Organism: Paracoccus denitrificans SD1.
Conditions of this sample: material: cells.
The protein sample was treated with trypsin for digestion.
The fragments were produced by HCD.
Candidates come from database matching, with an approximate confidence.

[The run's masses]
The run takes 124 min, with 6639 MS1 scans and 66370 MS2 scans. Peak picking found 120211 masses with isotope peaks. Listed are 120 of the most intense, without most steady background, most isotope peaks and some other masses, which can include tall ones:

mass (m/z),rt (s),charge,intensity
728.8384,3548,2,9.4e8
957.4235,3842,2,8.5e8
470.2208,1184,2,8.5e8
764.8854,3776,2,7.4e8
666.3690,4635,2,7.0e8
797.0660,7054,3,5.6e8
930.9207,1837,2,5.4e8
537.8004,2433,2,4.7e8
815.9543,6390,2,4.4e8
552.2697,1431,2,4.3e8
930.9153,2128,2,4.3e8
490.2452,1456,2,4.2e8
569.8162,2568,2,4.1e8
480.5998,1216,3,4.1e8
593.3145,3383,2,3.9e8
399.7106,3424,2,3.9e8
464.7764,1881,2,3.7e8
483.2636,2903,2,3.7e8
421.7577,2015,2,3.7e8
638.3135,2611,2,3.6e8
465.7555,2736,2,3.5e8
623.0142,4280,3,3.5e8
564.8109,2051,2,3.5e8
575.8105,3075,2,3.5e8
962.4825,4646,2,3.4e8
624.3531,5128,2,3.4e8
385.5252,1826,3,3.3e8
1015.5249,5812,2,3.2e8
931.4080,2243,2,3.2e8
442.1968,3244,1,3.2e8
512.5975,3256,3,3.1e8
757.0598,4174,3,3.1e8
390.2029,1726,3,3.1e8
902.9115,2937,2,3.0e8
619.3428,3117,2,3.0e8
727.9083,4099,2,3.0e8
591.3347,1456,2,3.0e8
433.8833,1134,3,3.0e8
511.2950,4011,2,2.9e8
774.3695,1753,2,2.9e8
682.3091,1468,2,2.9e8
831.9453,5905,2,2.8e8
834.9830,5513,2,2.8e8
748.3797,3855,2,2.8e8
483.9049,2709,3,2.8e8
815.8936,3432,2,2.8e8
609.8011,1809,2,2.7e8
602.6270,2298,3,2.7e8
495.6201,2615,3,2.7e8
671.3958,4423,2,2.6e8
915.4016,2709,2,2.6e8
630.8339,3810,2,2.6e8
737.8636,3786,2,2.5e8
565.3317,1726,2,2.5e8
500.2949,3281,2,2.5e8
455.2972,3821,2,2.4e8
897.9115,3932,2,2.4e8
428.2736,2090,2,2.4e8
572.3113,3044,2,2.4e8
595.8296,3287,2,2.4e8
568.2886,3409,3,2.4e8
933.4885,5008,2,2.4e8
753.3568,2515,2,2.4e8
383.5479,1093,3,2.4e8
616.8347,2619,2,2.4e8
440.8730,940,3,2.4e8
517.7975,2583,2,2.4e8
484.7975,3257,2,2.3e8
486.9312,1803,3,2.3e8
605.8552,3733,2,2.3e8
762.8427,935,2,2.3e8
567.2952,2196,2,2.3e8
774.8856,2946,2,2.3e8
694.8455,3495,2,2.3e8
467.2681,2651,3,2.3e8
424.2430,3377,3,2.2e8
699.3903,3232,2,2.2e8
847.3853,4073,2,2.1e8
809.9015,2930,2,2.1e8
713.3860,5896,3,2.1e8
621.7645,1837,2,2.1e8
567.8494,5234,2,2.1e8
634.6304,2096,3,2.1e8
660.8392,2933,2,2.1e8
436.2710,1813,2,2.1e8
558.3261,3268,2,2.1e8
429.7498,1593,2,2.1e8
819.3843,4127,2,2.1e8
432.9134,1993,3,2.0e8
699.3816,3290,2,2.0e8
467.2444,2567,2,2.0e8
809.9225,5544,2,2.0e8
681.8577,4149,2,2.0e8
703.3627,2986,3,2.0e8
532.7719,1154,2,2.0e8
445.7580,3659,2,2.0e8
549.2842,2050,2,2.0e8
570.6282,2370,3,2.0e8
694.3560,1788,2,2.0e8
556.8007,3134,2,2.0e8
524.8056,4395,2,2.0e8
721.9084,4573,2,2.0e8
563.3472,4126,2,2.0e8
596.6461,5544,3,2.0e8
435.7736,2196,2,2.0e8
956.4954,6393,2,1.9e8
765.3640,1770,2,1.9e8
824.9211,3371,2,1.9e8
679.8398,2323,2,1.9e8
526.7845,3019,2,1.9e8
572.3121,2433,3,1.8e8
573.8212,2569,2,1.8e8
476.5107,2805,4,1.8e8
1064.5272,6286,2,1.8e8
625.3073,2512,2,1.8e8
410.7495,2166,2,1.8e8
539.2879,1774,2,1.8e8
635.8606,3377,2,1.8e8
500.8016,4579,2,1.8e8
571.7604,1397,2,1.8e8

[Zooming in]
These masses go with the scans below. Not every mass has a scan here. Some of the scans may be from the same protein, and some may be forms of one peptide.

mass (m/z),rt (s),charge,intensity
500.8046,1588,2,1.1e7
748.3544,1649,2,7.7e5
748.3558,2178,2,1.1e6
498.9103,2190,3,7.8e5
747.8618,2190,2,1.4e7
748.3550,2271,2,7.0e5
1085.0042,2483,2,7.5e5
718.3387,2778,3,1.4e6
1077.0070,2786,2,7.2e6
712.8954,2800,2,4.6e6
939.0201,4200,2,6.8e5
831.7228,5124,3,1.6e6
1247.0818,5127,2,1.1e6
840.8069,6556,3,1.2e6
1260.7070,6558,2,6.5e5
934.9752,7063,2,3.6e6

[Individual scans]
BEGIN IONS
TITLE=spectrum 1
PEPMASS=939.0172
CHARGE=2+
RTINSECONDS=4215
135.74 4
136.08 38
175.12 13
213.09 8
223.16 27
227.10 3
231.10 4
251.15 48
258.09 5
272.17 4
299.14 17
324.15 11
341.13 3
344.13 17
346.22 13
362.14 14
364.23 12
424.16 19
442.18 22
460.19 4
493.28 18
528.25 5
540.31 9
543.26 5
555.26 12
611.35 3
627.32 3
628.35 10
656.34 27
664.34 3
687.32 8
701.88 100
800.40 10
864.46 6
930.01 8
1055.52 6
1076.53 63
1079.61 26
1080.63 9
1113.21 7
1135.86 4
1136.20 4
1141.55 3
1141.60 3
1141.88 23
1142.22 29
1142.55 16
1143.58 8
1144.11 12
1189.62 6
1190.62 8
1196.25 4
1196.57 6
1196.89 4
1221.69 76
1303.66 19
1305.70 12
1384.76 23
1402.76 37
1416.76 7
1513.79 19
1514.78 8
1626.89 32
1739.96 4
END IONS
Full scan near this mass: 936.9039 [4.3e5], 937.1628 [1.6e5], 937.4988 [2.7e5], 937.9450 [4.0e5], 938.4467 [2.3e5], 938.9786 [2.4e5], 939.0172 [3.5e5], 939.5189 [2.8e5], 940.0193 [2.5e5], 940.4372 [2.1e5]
Candidates, best first:
1) HLIEYPGTILIVTHDR | 99%
Source protein: Energy-dependent translational throttle protein EttA (ettA, A1B3K6)
Fragment ions: y1 = 175.12, y4 = 528.25, y5 = 627.32, y11 = 1221.69, y11^2 = 611.35, y12 = 1384.76, y13 = 1513.79, y14 = 1626.89, y15 = 1739.96, b2 = 251.15, b3 = 364.23, b4 = 493.28, b5 = 656.34, b3-H2O = 346.22, a2 = 223.16, a5 = 628.35, p-H2O^2 = 930.01, imm(Y) = 136.08
Probable co-eluting peptide: ETMLPPEPPPLAESGAIK [z=2] - b2 = 231.10, b3 = 362.14, y11 = 1079.61, y13 = 1305.70, y14 = 1402.76

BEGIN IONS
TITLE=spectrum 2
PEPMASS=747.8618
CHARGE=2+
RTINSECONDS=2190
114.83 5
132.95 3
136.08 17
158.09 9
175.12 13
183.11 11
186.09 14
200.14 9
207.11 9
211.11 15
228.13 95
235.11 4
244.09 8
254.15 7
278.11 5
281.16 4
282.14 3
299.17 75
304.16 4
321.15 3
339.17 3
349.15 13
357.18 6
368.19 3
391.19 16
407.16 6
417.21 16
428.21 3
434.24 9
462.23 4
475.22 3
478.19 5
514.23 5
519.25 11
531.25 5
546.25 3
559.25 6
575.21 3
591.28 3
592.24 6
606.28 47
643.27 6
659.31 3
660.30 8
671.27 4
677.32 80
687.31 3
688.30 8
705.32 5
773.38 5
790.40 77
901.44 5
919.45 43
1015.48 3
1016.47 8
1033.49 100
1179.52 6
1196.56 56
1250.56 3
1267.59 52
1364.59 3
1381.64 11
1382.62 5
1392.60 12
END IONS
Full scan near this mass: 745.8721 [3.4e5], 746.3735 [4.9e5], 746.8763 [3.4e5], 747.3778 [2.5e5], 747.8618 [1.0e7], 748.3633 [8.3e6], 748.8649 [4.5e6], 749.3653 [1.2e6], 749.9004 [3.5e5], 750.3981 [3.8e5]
Candidates, best first:
1) INAYNELASQSER | 99%
Source protein: Energy-dependent translational throttle protein EttA (ettA, A1B3K6)
Fragment ions: y1 = 175.12, y2 = 304.16, y3 = 391.19, y4 = 519.25, y5 = 606.28, y6 = 677.32, y6^2 = 339.17, y7 = 790.40, y8 = 919.45, y9 = 1033.49, y10 = 1196.56, y11 = 1267.59, y12 = 1381.64, b2 = 228.13, b3 = 299.17, b4 = 462.23, b6 = 705.32, y1-NH3 = 158.09, y6-H2O = 659.31, y6-NH3 = 660.30, y7-NH3 = 773.38, y8-H2O = 901.44, y9-H2O = 1015.48, y9-NH3 = 1016.47, y11-NH3 = 1250.56, b2-NH3 = 211.11, b3-H2O = 281.16, b3-NH3 = 282.14, b5-NH3 = 559.25, b6-H2O = 687.31, b6-NH3 = 688.30, a2 = 200.14, a4 = 434.24, int NA = 186.09, int AY-CO = 207.11, int AY = 235.11, int NE = 244.09, int YN = 278.11, int NAY = 349.15, int NEL = 357.18, int YNE = 407.16, int NELA = 428.21, int AYNE = 478.19, imm(Y) = 136.08

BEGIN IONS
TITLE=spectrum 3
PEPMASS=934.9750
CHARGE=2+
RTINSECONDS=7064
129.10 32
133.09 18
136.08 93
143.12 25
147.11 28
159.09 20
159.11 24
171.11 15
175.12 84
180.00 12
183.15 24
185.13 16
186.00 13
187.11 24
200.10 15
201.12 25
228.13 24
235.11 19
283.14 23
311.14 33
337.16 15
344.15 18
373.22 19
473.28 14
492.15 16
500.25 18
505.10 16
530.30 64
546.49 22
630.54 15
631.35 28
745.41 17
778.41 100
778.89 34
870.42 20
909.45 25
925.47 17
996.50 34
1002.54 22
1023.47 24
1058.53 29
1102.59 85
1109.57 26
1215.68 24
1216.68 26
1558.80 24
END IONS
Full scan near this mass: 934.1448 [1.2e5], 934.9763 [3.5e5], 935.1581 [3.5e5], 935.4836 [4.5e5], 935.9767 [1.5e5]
Candidates, best first:
1) YFLDDITGWILELDR | 60%
2) other | 40%
Source protein: Energy-dependent translational throttle protein EttA (ettA, A1B3K6), if the peptide is right
Fragment ions: y1 = 175.12, y9 = 1102.59, y10 = 1215.68, y13 = 1558.80, b2 = 311.14, a2 = 283.14, int LDD = 344.15, imm(Y) = 136.08, imm(W) = 159.09, y10 13C = 1216.68

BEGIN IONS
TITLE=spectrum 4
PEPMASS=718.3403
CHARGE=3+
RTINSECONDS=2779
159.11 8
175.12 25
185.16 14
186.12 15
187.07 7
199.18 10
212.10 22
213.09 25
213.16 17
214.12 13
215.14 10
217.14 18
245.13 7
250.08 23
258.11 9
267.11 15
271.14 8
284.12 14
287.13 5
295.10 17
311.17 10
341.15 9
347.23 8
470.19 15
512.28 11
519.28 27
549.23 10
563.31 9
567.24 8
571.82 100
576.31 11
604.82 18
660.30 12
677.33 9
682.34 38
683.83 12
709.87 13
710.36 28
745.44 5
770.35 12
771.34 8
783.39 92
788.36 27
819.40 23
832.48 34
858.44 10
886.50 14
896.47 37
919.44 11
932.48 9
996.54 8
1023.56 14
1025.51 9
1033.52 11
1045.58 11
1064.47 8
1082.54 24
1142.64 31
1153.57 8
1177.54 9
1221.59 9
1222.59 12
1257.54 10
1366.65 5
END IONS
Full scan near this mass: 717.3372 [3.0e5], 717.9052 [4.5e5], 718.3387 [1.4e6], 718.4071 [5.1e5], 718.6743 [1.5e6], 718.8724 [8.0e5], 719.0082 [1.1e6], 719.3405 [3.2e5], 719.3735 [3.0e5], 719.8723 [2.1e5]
Candidates, best first:
1) MLTGQEQPDAGEITYGDTVK | 99%
Source protein: Energy-dependent translational throttle protein EttA (ettA, A1B3K6)
Fragment ions: y3 = 347.23, y5 = 519.28, y6 = 682.34, y7 = 783.39, y8 = 896.47, y9 = 1025.51, y10 = 1082.54, y11 = 1153.57, b2 = 245.13, b6 = 660.30, b7 = 788.36, b12 = 1257.54, b7-H2O = 770.35, b7-NH3 = 771.34, a2 = 217.14, int AGE = 258.11, int PDA = 284.12, int TGQ = 287.13, int QPD = 341.15, int EQPD = 470.19

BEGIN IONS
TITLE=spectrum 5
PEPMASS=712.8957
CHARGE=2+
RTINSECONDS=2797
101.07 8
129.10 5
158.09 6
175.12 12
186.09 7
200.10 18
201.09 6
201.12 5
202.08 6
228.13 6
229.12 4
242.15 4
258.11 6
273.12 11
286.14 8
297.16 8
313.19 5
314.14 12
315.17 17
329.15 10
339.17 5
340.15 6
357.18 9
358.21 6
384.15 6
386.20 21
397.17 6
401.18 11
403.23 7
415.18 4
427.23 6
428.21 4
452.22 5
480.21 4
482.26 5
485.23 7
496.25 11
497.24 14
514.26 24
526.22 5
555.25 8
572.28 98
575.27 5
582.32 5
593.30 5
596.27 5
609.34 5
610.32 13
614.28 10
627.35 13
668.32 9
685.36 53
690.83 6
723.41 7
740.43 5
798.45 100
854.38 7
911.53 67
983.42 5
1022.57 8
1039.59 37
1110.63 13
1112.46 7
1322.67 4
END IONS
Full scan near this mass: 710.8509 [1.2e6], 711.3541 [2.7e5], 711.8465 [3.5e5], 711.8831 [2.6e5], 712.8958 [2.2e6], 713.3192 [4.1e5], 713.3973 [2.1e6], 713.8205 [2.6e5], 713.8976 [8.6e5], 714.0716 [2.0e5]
Candidates, best first:
1) LSNAQIIIPNGER | 99%
Source protein: Energy-dependent translational throttle protein EttA (ettA, A1B3K6)
Fragment ions: y1 = 175.12, y5 = 572.28, y6 = 685.36, y7 = 798.45, y8 = 911.53, y9 = 1039.59, y10 = 1110.63, b2 = 201.12, b3 = 315.17, b4 = 386.20, b5 = 514.26, b6 = 627.35, b7 = 740.43, y1-NH3 = 158.09, y5-NH3 = 555.25, y9-NH3 = 1022.57, b3-H2O = 297.16, b5-H2O = 496.25, b5-NH3 = 497.24, b6-H2O = 609.34, b6-NH3 = 610.32, b7-NH3 = 723.41, a4 = 358.21, int NA = 186.09, int AQ = 200.10, int SN = 202.08, int QI = 242.15, int SNA = 273.12, int AQI = 313.19, int NAQ = 314.14, int SNAQ = 401.18, int NAQI = 427.23, imm(Q) = 101.07

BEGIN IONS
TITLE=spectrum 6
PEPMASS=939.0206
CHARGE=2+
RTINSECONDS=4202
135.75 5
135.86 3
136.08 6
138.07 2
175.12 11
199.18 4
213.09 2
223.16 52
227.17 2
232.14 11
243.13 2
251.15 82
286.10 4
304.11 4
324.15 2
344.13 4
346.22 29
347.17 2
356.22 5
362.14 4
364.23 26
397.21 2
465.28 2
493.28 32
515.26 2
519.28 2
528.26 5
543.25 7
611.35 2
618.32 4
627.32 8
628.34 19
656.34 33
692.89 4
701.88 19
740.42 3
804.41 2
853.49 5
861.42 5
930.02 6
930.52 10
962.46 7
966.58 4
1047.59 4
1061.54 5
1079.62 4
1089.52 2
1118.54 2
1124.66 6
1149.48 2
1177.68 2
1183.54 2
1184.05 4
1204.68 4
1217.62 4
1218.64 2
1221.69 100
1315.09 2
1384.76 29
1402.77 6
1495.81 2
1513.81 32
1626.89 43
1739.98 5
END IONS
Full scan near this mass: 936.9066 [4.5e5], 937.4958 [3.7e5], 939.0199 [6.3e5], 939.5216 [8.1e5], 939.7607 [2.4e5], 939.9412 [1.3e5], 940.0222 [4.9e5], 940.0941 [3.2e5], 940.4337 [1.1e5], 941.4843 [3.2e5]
Same precursor as scan 1 and at about the same time. Shared peaks include that scan's y4, y5, y11, y11^2, y12, y13, y14 and y15.
Candidates, best first:
1) HLIEYPGTILIVTHDR | 99%
Source protein: Energy-dependent translational throttle protein EttA (ettA, A1B3K6)
Fragment ions: y1 = 175.12, y4 = 528.26, y5 = 627.32, y6 = 740.42, y7 = 853.49, y8 = 966.58, y10 = 1124.66, y11 = 1221.69, y11^2 = 611.35, y12 = 1384.76, y12^2 = 692.89, y13 = 1513.81, y14 = 1626.89, y15 = 1739.98, b2 = 251.15, b3 = 364.23, b4 = 493.28, b5 = 656.34, y11-NH3 = 1204.68, y13-H2O = 1495.81, b3-H2O = 346.22, a2 = 223.16, a4 = 465.28, a5 = 628.34, p-H2O^2 = 930.02, p-NH3^2 = 930.52, int LI-CO = 199.18, int LI = 227.17, int IE = 243.13, int LIE = 356.22, int LIEY = 519.28, imm(Y) = 136.08

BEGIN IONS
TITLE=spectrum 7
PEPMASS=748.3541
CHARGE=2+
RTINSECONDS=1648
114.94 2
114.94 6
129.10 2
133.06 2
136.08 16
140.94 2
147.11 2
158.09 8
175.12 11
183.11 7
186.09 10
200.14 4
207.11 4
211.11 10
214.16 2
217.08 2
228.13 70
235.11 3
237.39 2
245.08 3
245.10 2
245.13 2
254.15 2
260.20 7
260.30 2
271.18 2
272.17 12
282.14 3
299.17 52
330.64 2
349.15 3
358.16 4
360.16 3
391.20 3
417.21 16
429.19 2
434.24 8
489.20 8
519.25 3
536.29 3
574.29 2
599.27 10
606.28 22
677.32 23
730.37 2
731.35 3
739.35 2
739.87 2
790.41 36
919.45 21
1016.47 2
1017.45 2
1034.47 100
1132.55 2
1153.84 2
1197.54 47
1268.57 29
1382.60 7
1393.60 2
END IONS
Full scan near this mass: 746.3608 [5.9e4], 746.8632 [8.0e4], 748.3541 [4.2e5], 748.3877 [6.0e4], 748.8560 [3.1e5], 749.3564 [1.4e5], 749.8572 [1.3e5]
Against scan 2, the neutral mass is about 0.98 Da heavier. Recurring here: scan 2's b3, y1, y3, y4, y5, y6, y7 and y8. Shifted by that mass: that scan's y9 to 1034.47, y10 to 1197.54, y11 to 1268.57.
Candidates, best first:
1) INAYN(deam)ELASQSER | 99%
Source protein: Energy-dependent translational throttle protein EttA (ettA, A1B3K6)
Fragment ions: y1 = 175.12, y3 = 391.20, y4 = 519.25, y5 = 606.28, y6 = 677.32, y7 = 790.41, y8 = 919.45, y9 = 1034.47, y10 = 1197.54, y10^2 = 599.27, y11 = 1268.57, b2 = 228.13, b3 = 299.17, y1-NH3 = 158.09, y9-H2O = 1016.47, y9-NH3 = 1017.45, b2-NH3 = 211.11, b3-NH3 = 282.14, a2 = 200.14, a3 = 271.18, p-H2O^2 = 739.35, int NA = 186.09, int AY-CO = 207.11, int SE = 217.08, int AY = 235.11, int N(deam)E = 245.08, int NAY = 349.15, int N(deam)EL = 358.16, imm(Y) = 136.08

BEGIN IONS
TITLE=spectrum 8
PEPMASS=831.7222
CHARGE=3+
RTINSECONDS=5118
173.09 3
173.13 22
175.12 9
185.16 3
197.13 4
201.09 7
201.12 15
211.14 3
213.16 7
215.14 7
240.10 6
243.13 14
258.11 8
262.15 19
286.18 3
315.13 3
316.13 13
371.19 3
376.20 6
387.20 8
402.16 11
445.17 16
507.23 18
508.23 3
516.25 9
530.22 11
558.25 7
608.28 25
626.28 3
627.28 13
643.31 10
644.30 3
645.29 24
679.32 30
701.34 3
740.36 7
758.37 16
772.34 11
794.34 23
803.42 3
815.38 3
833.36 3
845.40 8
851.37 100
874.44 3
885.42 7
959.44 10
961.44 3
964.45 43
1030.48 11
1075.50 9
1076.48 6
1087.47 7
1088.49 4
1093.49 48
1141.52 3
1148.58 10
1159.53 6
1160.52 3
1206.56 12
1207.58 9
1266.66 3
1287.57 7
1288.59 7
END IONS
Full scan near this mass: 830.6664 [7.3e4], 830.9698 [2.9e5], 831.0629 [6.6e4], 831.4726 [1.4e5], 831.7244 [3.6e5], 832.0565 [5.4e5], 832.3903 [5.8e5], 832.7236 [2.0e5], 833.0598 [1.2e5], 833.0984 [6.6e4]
Candidates, best first:
1) TVWEEISGGAEQIELGDATMNSR | 99%
Source protein: Energy-dependent translational throttle protein EttA (ettA, A1B3K6)
Fragment ions: y1 = 175.12, y2 = 262.15, y3 = 376.20, y4 = 507.23, y5 = 608.28, y6 = 679.32, y7 = 794.34, y8 = 851.37, y9 = 964.45, y10 = 1093.49, y11 = 1206.56, b2 = 201.12, b3 = 387.20, b4 = 516.25, b5 = 645.29, b6 = 758.37, b7 = 845.40, b9 = 959.44, b10 = 1030.48, b11 = 1159.53, b12 = 1287.57, y8-H2O = 833.36, y10-H2O = 1075.50, y10-NH3 = 1076.48, b5-H2O = 627.28, b6-H2O = 740.36, b11-H2O = 1141.52, a2 = 173.13, int AT = 173.09, int AE = 201.09, int EI-CO = 215.14, int EQ-H2O = 240.10, int EI = 243.13, int EQ = 258.11, int GGAE = 315.13, int WE = 316.13, int EQI = 371.19, int WEE = 445.17, int WEEI = 558.25, b12 13C = 1288.59

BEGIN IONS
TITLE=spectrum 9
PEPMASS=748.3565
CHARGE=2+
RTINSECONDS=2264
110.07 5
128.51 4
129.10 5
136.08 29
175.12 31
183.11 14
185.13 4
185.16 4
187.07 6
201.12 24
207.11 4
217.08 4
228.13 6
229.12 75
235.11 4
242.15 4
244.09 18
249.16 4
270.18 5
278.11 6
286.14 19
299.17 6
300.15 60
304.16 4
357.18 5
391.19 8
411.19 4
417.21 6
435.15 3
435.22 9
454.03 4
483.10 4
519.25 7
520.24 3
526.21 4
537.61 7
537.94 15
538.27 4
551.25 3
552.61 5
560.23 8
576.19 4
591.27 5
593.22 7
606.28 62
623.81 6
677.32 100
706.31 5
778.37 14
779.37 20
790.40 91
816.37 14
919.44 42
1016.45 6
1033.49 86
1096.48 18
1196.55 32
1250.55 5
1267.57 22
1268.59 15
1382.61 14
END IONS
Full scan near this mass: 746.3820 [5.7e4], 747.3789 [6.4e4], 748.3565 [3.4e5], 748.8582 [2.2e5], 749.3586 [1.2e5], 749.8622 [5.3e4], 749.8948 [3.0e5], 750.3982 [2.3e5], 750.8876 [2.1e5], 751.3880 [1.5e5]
Same precursor as scan 7, but 10 min later. A modification may sit on another residue here, which would move the fragments between the two sites. Shared peaks include scan 7's y1, y3, y4, y5, y6, y7 and y8.
Candidates, best first:
1) IN(deam)AYNELASQSER | 99%
Source protein: Energy-dependent translational throttle protein EttA (ettA, A1B3K6)
Fragment ions: y1 = 175.12, y2 = 304.16, y3 = 391.19, y4 = 519.25, y5 = 606.28, y6 = 677.32, y7 = 790.40, y8 = 919.44, y9 = 1033.49, y10 = 1196.55, y12 = 1382.61, b2 = 229.12, b3 = 300.15, b6 = 706.31, y9-NH3 = 1016.45, b5-NH3 = 560.23, a2 = 201.12, int LA = 185.13, int N(deam)A = 187.07, int AY-CO = 207.11, int SE = 217.08, int AY = 235.11, int NE = 244.09, int YN = 278.11, int NEL = 357.18, int YNEL = 520.24, imm(Y) = 136.08

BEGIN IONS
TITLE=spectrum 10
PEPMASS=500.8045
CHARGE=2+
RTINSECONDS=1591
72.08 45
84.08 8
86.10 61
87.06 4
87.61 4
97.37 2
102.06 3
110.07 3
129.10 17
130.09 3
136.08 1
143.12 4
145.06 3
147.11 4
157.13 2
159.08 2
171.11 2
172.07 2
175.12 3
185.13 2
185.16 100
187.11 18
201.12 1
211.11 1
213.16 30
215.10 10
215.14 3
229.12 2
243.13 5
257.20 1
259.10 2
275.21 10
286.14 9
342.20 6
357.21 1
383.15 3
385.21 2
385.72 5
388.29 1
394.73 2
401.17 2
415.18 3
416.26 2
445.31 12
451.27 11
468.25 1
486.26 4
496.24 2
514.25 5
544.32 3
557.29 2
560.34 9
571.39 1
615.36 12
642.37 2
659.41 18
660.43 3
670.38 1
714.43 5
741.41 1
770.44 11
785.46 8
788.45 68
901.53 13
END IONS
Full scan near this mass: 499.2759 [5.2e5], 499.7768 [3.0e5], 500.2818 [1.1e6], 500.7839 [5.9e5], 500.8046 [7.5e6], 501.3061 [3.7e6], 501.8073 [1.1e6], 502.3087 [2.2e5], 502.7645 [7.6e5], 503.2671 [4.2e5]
Candidates, best first:
1) VIEVDGLKK | 99%
Source protein: Energy-dependent translational throttle protein EttA (ettA, A1B3K6)
Fragment ions: y1 = 147.11, y2 = 275.21, y3 = 388.29, y4 = 445.31, y5 = 560.34, y6 = 659.41, y7 = 788.45, y7^2 = 394.73, y8 = 901.53, y8^2 = 451.27, b2 = 213.16, b3 = 342.20, y1-H2O = 129.10, y1-NH3 = 130.09, y2-H2O = 257.20, y7-H2O = 770.44, y7-H2O^2 = 385.72, a2 = 185.16, int GL-CO = 143.12, int GL = 171.11, int EV-CO = 201.12, int EV-H2O = 211.11, int IE-CO = 215.14, int EV = 229.12, int IE = 243.13, int EVDG = 401.17, imm(V) = 72.08, imm(K-NH3) = 84.08, imm(L/I) = 86.10, imm(E) = 102.06
Probable co-eluting peptide: DVAVAQIQR [z=2] - y1 = 175.12, b2 = 215.10, b3 = 286.14, b4 = 385.21, y3 = 416.26, y4 = 544.32, y5 = 615.36, y6 = 714.43, y7 = 785.46

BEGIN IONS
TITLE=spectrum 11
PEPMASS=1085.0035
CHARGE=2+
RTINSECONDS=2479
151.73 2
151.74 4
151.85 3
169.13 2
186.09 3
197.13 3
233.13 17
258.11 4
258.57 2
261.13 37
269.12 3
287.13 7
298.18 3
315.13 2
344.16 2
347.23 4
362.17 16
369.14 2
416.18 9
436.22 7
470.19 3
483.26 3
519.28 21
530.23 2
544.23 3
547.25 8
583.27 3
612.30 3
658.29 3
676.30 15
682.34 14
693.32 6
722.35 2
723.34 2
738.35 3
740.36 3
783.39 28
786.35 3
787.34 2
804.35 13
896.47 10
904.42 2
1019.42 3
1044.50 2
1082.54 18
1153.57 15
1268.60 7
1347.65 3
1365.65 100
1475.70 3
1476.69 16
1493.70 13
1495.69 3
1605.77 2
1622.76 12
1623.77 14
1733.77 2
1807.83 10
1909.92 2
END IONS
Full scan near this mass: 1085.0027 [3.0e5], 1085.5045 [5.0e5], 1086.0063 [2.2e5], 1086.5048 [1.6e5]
Relative to scan 4, this peptide measures about 15.99 Da heavier. Recurring here: scan 4's y3, y5, y6, y7, y8, y10 and y11. Moved by the same mass: scan 4's b2 to 261.13, b6 to 676.30, b7 to 804.35.
Candidates, best first:
1) M(ox)LTGQEQPDAGEITYGDTVK | 99%
Source protein: Energy-dependent translational throttle protein EttA (ettA, A1B3K6)
Fragment ions: y3 = 347.23, y5 = 519.28, y6 = 682.34, y7 = 783.39, y8 = 896.47, y10 = 1082.54, y11 = 1153.57, y12 = 1268.60, y13 = 1365.65, y14 = 1493.70, y15 = 1622.76, y17 = 1807.83, y17^2 = 904.42, b2 = 261.13, b3 = 362.17, b5 = 547.25, b6 = 676.30, b7 = 804.35, y13-H2O = 1347.65, y14-H2O = 1475.70, y14-NH3 = 1476.69, y14-H2O^2 = 738.35, y16-NH3 = 1733.77, b2-CH4SO = 197.13, b3-CH4SO = 298.18, b3-H2O = 344.16, b5-CH4SO = 483.26, b5-NH3 = 530.23, b6-CH4SO = 612.30, b6-H2O = 658.29, b7-CH4SO = 740.36, b7-H2O = 786.35, a2 = 233.13, int GQ = 186.09, int QE = 258.11, int TGQ-H2O = 269.12, int TGQ = 287.13, int GQE = 315.13, int TGQE = 416.18, int EQPD = 470.19, int PDAGEI = 583.27, y15 13C = 1623.77

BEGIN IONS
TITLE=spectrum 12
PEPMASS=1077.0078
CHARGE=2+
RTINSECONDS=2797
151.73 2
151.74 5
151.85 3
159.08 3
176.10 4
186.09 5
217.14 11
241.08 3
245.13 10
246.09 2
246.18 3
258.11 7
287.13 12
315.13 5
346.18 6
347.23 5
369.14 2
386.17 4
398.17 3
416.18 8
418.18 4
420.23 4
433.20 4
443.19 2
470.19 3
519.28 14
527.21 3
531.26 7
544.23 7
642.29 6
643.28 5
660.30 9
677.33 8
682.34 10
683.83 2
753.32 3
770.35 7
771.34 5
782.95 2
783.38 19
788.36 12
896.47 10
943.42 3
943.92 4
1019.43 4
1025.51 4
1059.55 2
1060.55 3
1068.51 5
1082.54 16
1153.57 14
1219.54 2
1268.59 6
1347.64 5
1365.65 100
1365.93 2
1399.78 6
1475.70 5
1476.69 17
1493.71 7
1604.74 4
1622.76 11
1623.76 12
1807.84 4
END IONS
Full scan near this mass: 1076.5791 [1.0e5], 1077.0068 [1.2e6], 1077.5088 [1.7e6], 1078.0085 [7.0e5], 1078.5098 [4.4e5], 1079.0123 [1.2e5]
Same neutral mass as scan 4, in a different charge state and at about the same time. Recurring here: scan 4's y3, y5, y6, y7, y8, y9, y10 and y11.
Candidates, best first:
1) MLTGQEQPDAGEITYGDTVK | 99%
Source protein: Energy-dependent translational throttle protein EttA (ettA, A1B3K6)
Fragment ions: y2 = 246.18, y3 = 347.23, y5 = 519.28, y6 = 682.34, y7 = 783.38, y8 = 896.47, y9 = 1025.51, y10 = 1082.54, y11 = 1153.57, y12 = 1268.59, y13 = 1365.65, y14 = 1493.71, y15 = 1622.76, y17 = 1807.84, b2 = 245.13, b3 = 346.18, b5 = 531.26, b6 = 660.30, b7 = 788.36, y13-H2O = 1347.64, y14-H2O = 1475.70, y14-NH3 = 1476.69, y15-H2O = 1604.74, b6-H2O = 642.29, b6-NH3 = 643.28, b7-H2O = 770.35, b7-NH3 = 771.34, a2 = 217.14, int TG = 159.08, int GQ = 186.09, int QE = 258.11, int TGQ = 287.13, int GQE = 315.13, int QEQ = 386.17, int TGQE = 416.18, int GQEQ = 443.19, int EQPD = 470.19, y15 13C = 1623.76

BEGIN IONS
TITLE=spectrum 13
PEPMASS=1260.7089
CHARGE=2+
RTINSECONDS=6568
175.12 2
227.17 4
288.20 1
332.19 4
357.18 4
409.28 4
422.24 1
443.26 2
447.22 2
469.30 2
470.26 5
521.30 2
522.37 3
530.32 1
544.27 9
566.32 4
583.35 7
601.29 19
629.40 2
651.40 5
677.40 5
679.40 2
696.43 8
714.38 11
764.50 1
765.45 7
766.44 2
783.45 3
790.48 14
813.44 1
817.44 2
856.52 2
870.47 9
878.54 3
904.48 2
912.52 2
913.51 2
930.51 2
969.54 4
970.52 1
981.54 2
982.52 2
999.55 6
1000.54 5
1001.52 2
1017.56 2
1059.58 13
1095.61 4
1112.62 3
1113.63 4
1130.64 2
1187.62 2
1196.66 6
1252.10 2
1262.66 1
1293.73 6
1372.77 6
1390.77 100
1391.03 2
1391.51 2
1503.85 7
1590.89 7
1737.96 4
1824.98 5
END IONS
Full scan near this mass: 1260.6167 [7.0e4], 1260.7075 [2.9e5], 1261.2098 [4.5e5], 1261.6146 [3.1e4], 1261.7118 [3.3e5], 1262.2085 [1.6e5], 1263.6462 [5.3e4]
Candidates, best first:
1) LLIENLSFSLPPGGIVGVIGPN(deam)GAGK | 99%
Source protein: Energy-dependent translational throttle protein EttA (ettA, A1B3K6)
Fragment ions: y4 = 332.19, y5 = 447.22, y6 = 544.27, y7 = 601.29, y8 = 714.38, y9 = 813.44, y10 = 870.47, y11 = 969.54, y14 = 1196.66, y15 = 1293.73, y16 = 1390.77, y17 = 1503.85, y18 = 1590.89, y19 = 1737.96, y20 = 1824.98, b2 = 227.17, b4 = 469.30, b5 = 583.35, b6 = 696.43, b7 = 783.45, b8 = 930.51, b9 = 1017.56, b10 = 1130.64, y20-NH3^2 = 904.48, b5-NH3 = 566.32, b6-NH3 = 679.40, b7-H2O = 765.45, b7-NH3 = 766.44, b8-H2O = 912.52, b8-NH3 = 913.51, b9-H2O = 999.55, b9-NH3 = 1000.54, b10-H2O = 1112.62, b10-NH3 = 1113.63, int IEN = 357.18, int PPGGI = 422.24, int LIEN = 470.26

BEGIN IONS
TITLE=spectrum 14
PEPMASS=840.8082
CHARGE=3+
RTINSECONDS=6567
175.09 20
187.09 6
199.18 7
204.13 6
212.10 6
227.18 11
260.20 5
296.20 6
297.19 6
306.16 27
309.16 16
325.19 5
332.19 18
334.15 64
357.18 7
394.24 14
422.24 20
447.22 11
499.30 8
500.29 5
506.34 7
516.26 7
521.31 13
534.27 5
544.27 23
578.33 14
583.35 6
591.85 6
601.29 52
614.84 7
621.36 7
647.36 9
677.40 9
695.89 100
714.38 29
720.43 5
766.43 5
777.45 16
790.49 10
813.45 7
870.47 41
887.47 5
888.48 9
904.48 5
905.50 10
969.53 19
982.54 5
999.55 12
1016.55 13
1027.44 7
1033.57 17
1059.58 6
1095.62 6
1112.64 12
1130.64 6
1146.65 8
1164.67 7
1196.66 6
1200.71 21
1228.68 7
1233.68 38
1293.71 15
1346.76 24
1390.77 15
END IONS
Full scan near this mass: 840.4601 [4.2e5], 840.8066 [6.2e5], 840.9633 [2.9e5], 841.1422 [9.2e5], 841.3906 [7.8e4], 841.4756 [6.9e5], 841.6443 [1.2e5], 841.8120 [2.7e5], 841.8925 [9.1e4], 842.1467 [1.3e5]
The same neutral mass as scan 13, in a different charge state and at about the same time. Recurring here: scan 13's y7, y8, y9, y10, y11, y14, y15 and y16.
Candidates, best first:
1) LLIENLSFSLPPGGIVGVIGPN(deam)GAGK | 99%
Source protein: Energy-dependent translational throttle protein EttA (ettA, A1B3K6)
Fragment ions: y2 = 204.13, y4 = 332.19, y5 = 447.22, y6 = 544.27, y7 = 601.29, y8 = 714.38, y9 = 813.45, y10 = 870.47, y11 = 969.53, y14 = 1196.66, y15 = 1293.71, y15^2 = 647.36, y16 = 1390.77, y16^2 = 695.89, b2 = 227.18, b5 = 583.35, b10 = 1130.64, y20-NH3^2 = 904.48, b7-NH3 = 766.43, b9-H2O = 999.55, b10-H2O = 1112.64, a2 = 199.18, int PGG = 212.10, int PPGG = 309.16, int PGGI = 325.19, int IEN = 357.18, int PPGGI = 422.24, int PPGGIV = 521.31

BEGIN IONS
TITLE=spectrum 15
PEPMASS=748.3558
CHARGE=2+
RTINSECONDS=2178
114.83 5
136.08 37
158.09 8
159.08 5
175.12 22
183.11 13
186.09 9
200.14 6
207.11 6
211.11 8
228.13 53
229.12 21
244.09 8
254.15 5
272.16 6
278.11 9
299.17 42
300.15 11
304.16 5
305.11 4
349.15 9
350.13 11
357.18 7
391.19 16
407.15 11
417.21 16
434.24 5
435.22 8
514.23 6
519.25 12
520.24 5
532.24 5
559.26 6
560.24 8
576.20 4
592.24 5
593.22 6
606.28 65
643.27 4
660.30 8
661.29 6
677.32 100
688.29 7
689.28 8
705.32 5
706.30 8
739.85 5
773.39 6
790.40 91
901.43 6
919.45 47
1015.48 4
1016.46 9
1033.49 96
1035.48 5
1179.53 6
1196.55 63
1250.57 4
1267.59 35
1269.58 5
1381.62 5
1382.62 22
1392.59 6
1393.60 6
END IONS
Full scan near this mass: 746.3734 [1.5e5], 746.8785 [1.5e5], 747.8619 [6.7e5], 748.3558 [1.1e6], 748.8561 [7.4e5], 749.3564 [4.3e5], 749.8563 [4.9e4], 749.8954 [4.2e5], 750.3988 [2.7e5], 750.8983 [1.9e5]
The same precursor as scan 9. Recurring here: scan 9's y4, y5, y6, y7, y8, y9, y10 and y12.
Candidates, best first:
1) IN(deam)AYNELASQSER | 95%
Source protein: Energy-dependent translational throttle protein EttA (ettA, A1B3K6)
Fragment ions: y1 = 175.12, y2 = 304.16, y3 = 391.19, y4 = 519.25, y5 = 606.28, y6 = 677.32, y7 = 790.40, y8 = 919.45, y9 = 1033.49, y10 = 1196.55, y11 = 1267.59, y12 = 1382.62, b2 = 229.12, b3 = 300.15, b6 = 706.30, y1-NH3 = 158.09, y6-NH3 = 660.30, y8-H2O = 901.43, y9-H2O = 1015.48, y9-NH3 = 1016.46, y10-NH3 = 1179.53, y11-NH3 = 1250.57, b2-H2O = 211.11, b5-H2O = 559.26, b5-NH3 = 560.24, b6-H2O = 688.29, b6-NH3 = 689.28, a3 = 272.16, p-NH3^2 = 739.85, int AS = 159.08, int NE = 244.09, int YN = 278.11, int AYN = 349.15, int N(deam)AY = 350.13, int NEL = 357.18, int YNE = 407.15, int YNEL = 520.24, imm(Y) = 136.08

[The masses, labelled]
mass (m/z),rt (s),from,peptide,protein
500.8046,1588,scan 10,VIEVDGLKK,ettA
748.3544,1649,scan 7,INAYN(deam)ELASQSER,ettA
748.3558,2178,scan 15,IN(deam)AYNELASQSER,ettA
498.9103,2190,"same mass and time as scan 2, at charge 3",INAYNELASQSER,ettA
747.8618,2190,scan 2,INAYNELASQSER,ettA
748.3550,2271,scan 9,IN(deam)AYNELASQSER,ettA
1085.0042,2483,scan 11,M(ox)LTGQEQPDAGEITYGDTVK,ettA
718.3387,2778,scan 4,MLTGQEQPDAGEITYGDTVK,ettA
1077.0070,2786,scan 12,MLTGQEQPDAGEITYGDTVK,ettA
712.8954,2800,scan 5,LSNAQIIIPNGER,ettA
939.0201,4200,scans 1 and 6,HLIEYPGTILIVTHDR,ettA
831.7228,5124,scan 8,TVWEEISGGAEQIELGDATMNSR,ettA
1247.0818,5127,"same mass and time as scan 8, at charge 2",TVWEEISGGAEQIELGDATMNSR,ettA
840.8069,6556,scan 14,LLIENLSFSLPPGGIVGVIGPN(deam)GAGK,ettA
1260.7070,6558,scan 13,LLIENLSFSLPPGGIVGVIGPN(deam)GAGK,ettA
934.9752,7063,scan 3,YFLDDITGWILELDR (uncertain),"ettA, if the peptide is right"

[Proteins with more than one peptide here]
- Scans 1, 2, 4, 5, 6, 7, 8, 9, 10, 11, 12, 13, 14 and 15: 7 peptides of Energy-dependent translational throttle protein EttA (ettA, A1B3K6). These scans cover residues 200-215, 287-299, 302-314, 319-327, 333-358, 364-383 and 399-421 of its 551 residues. Scan 3 may belong here too.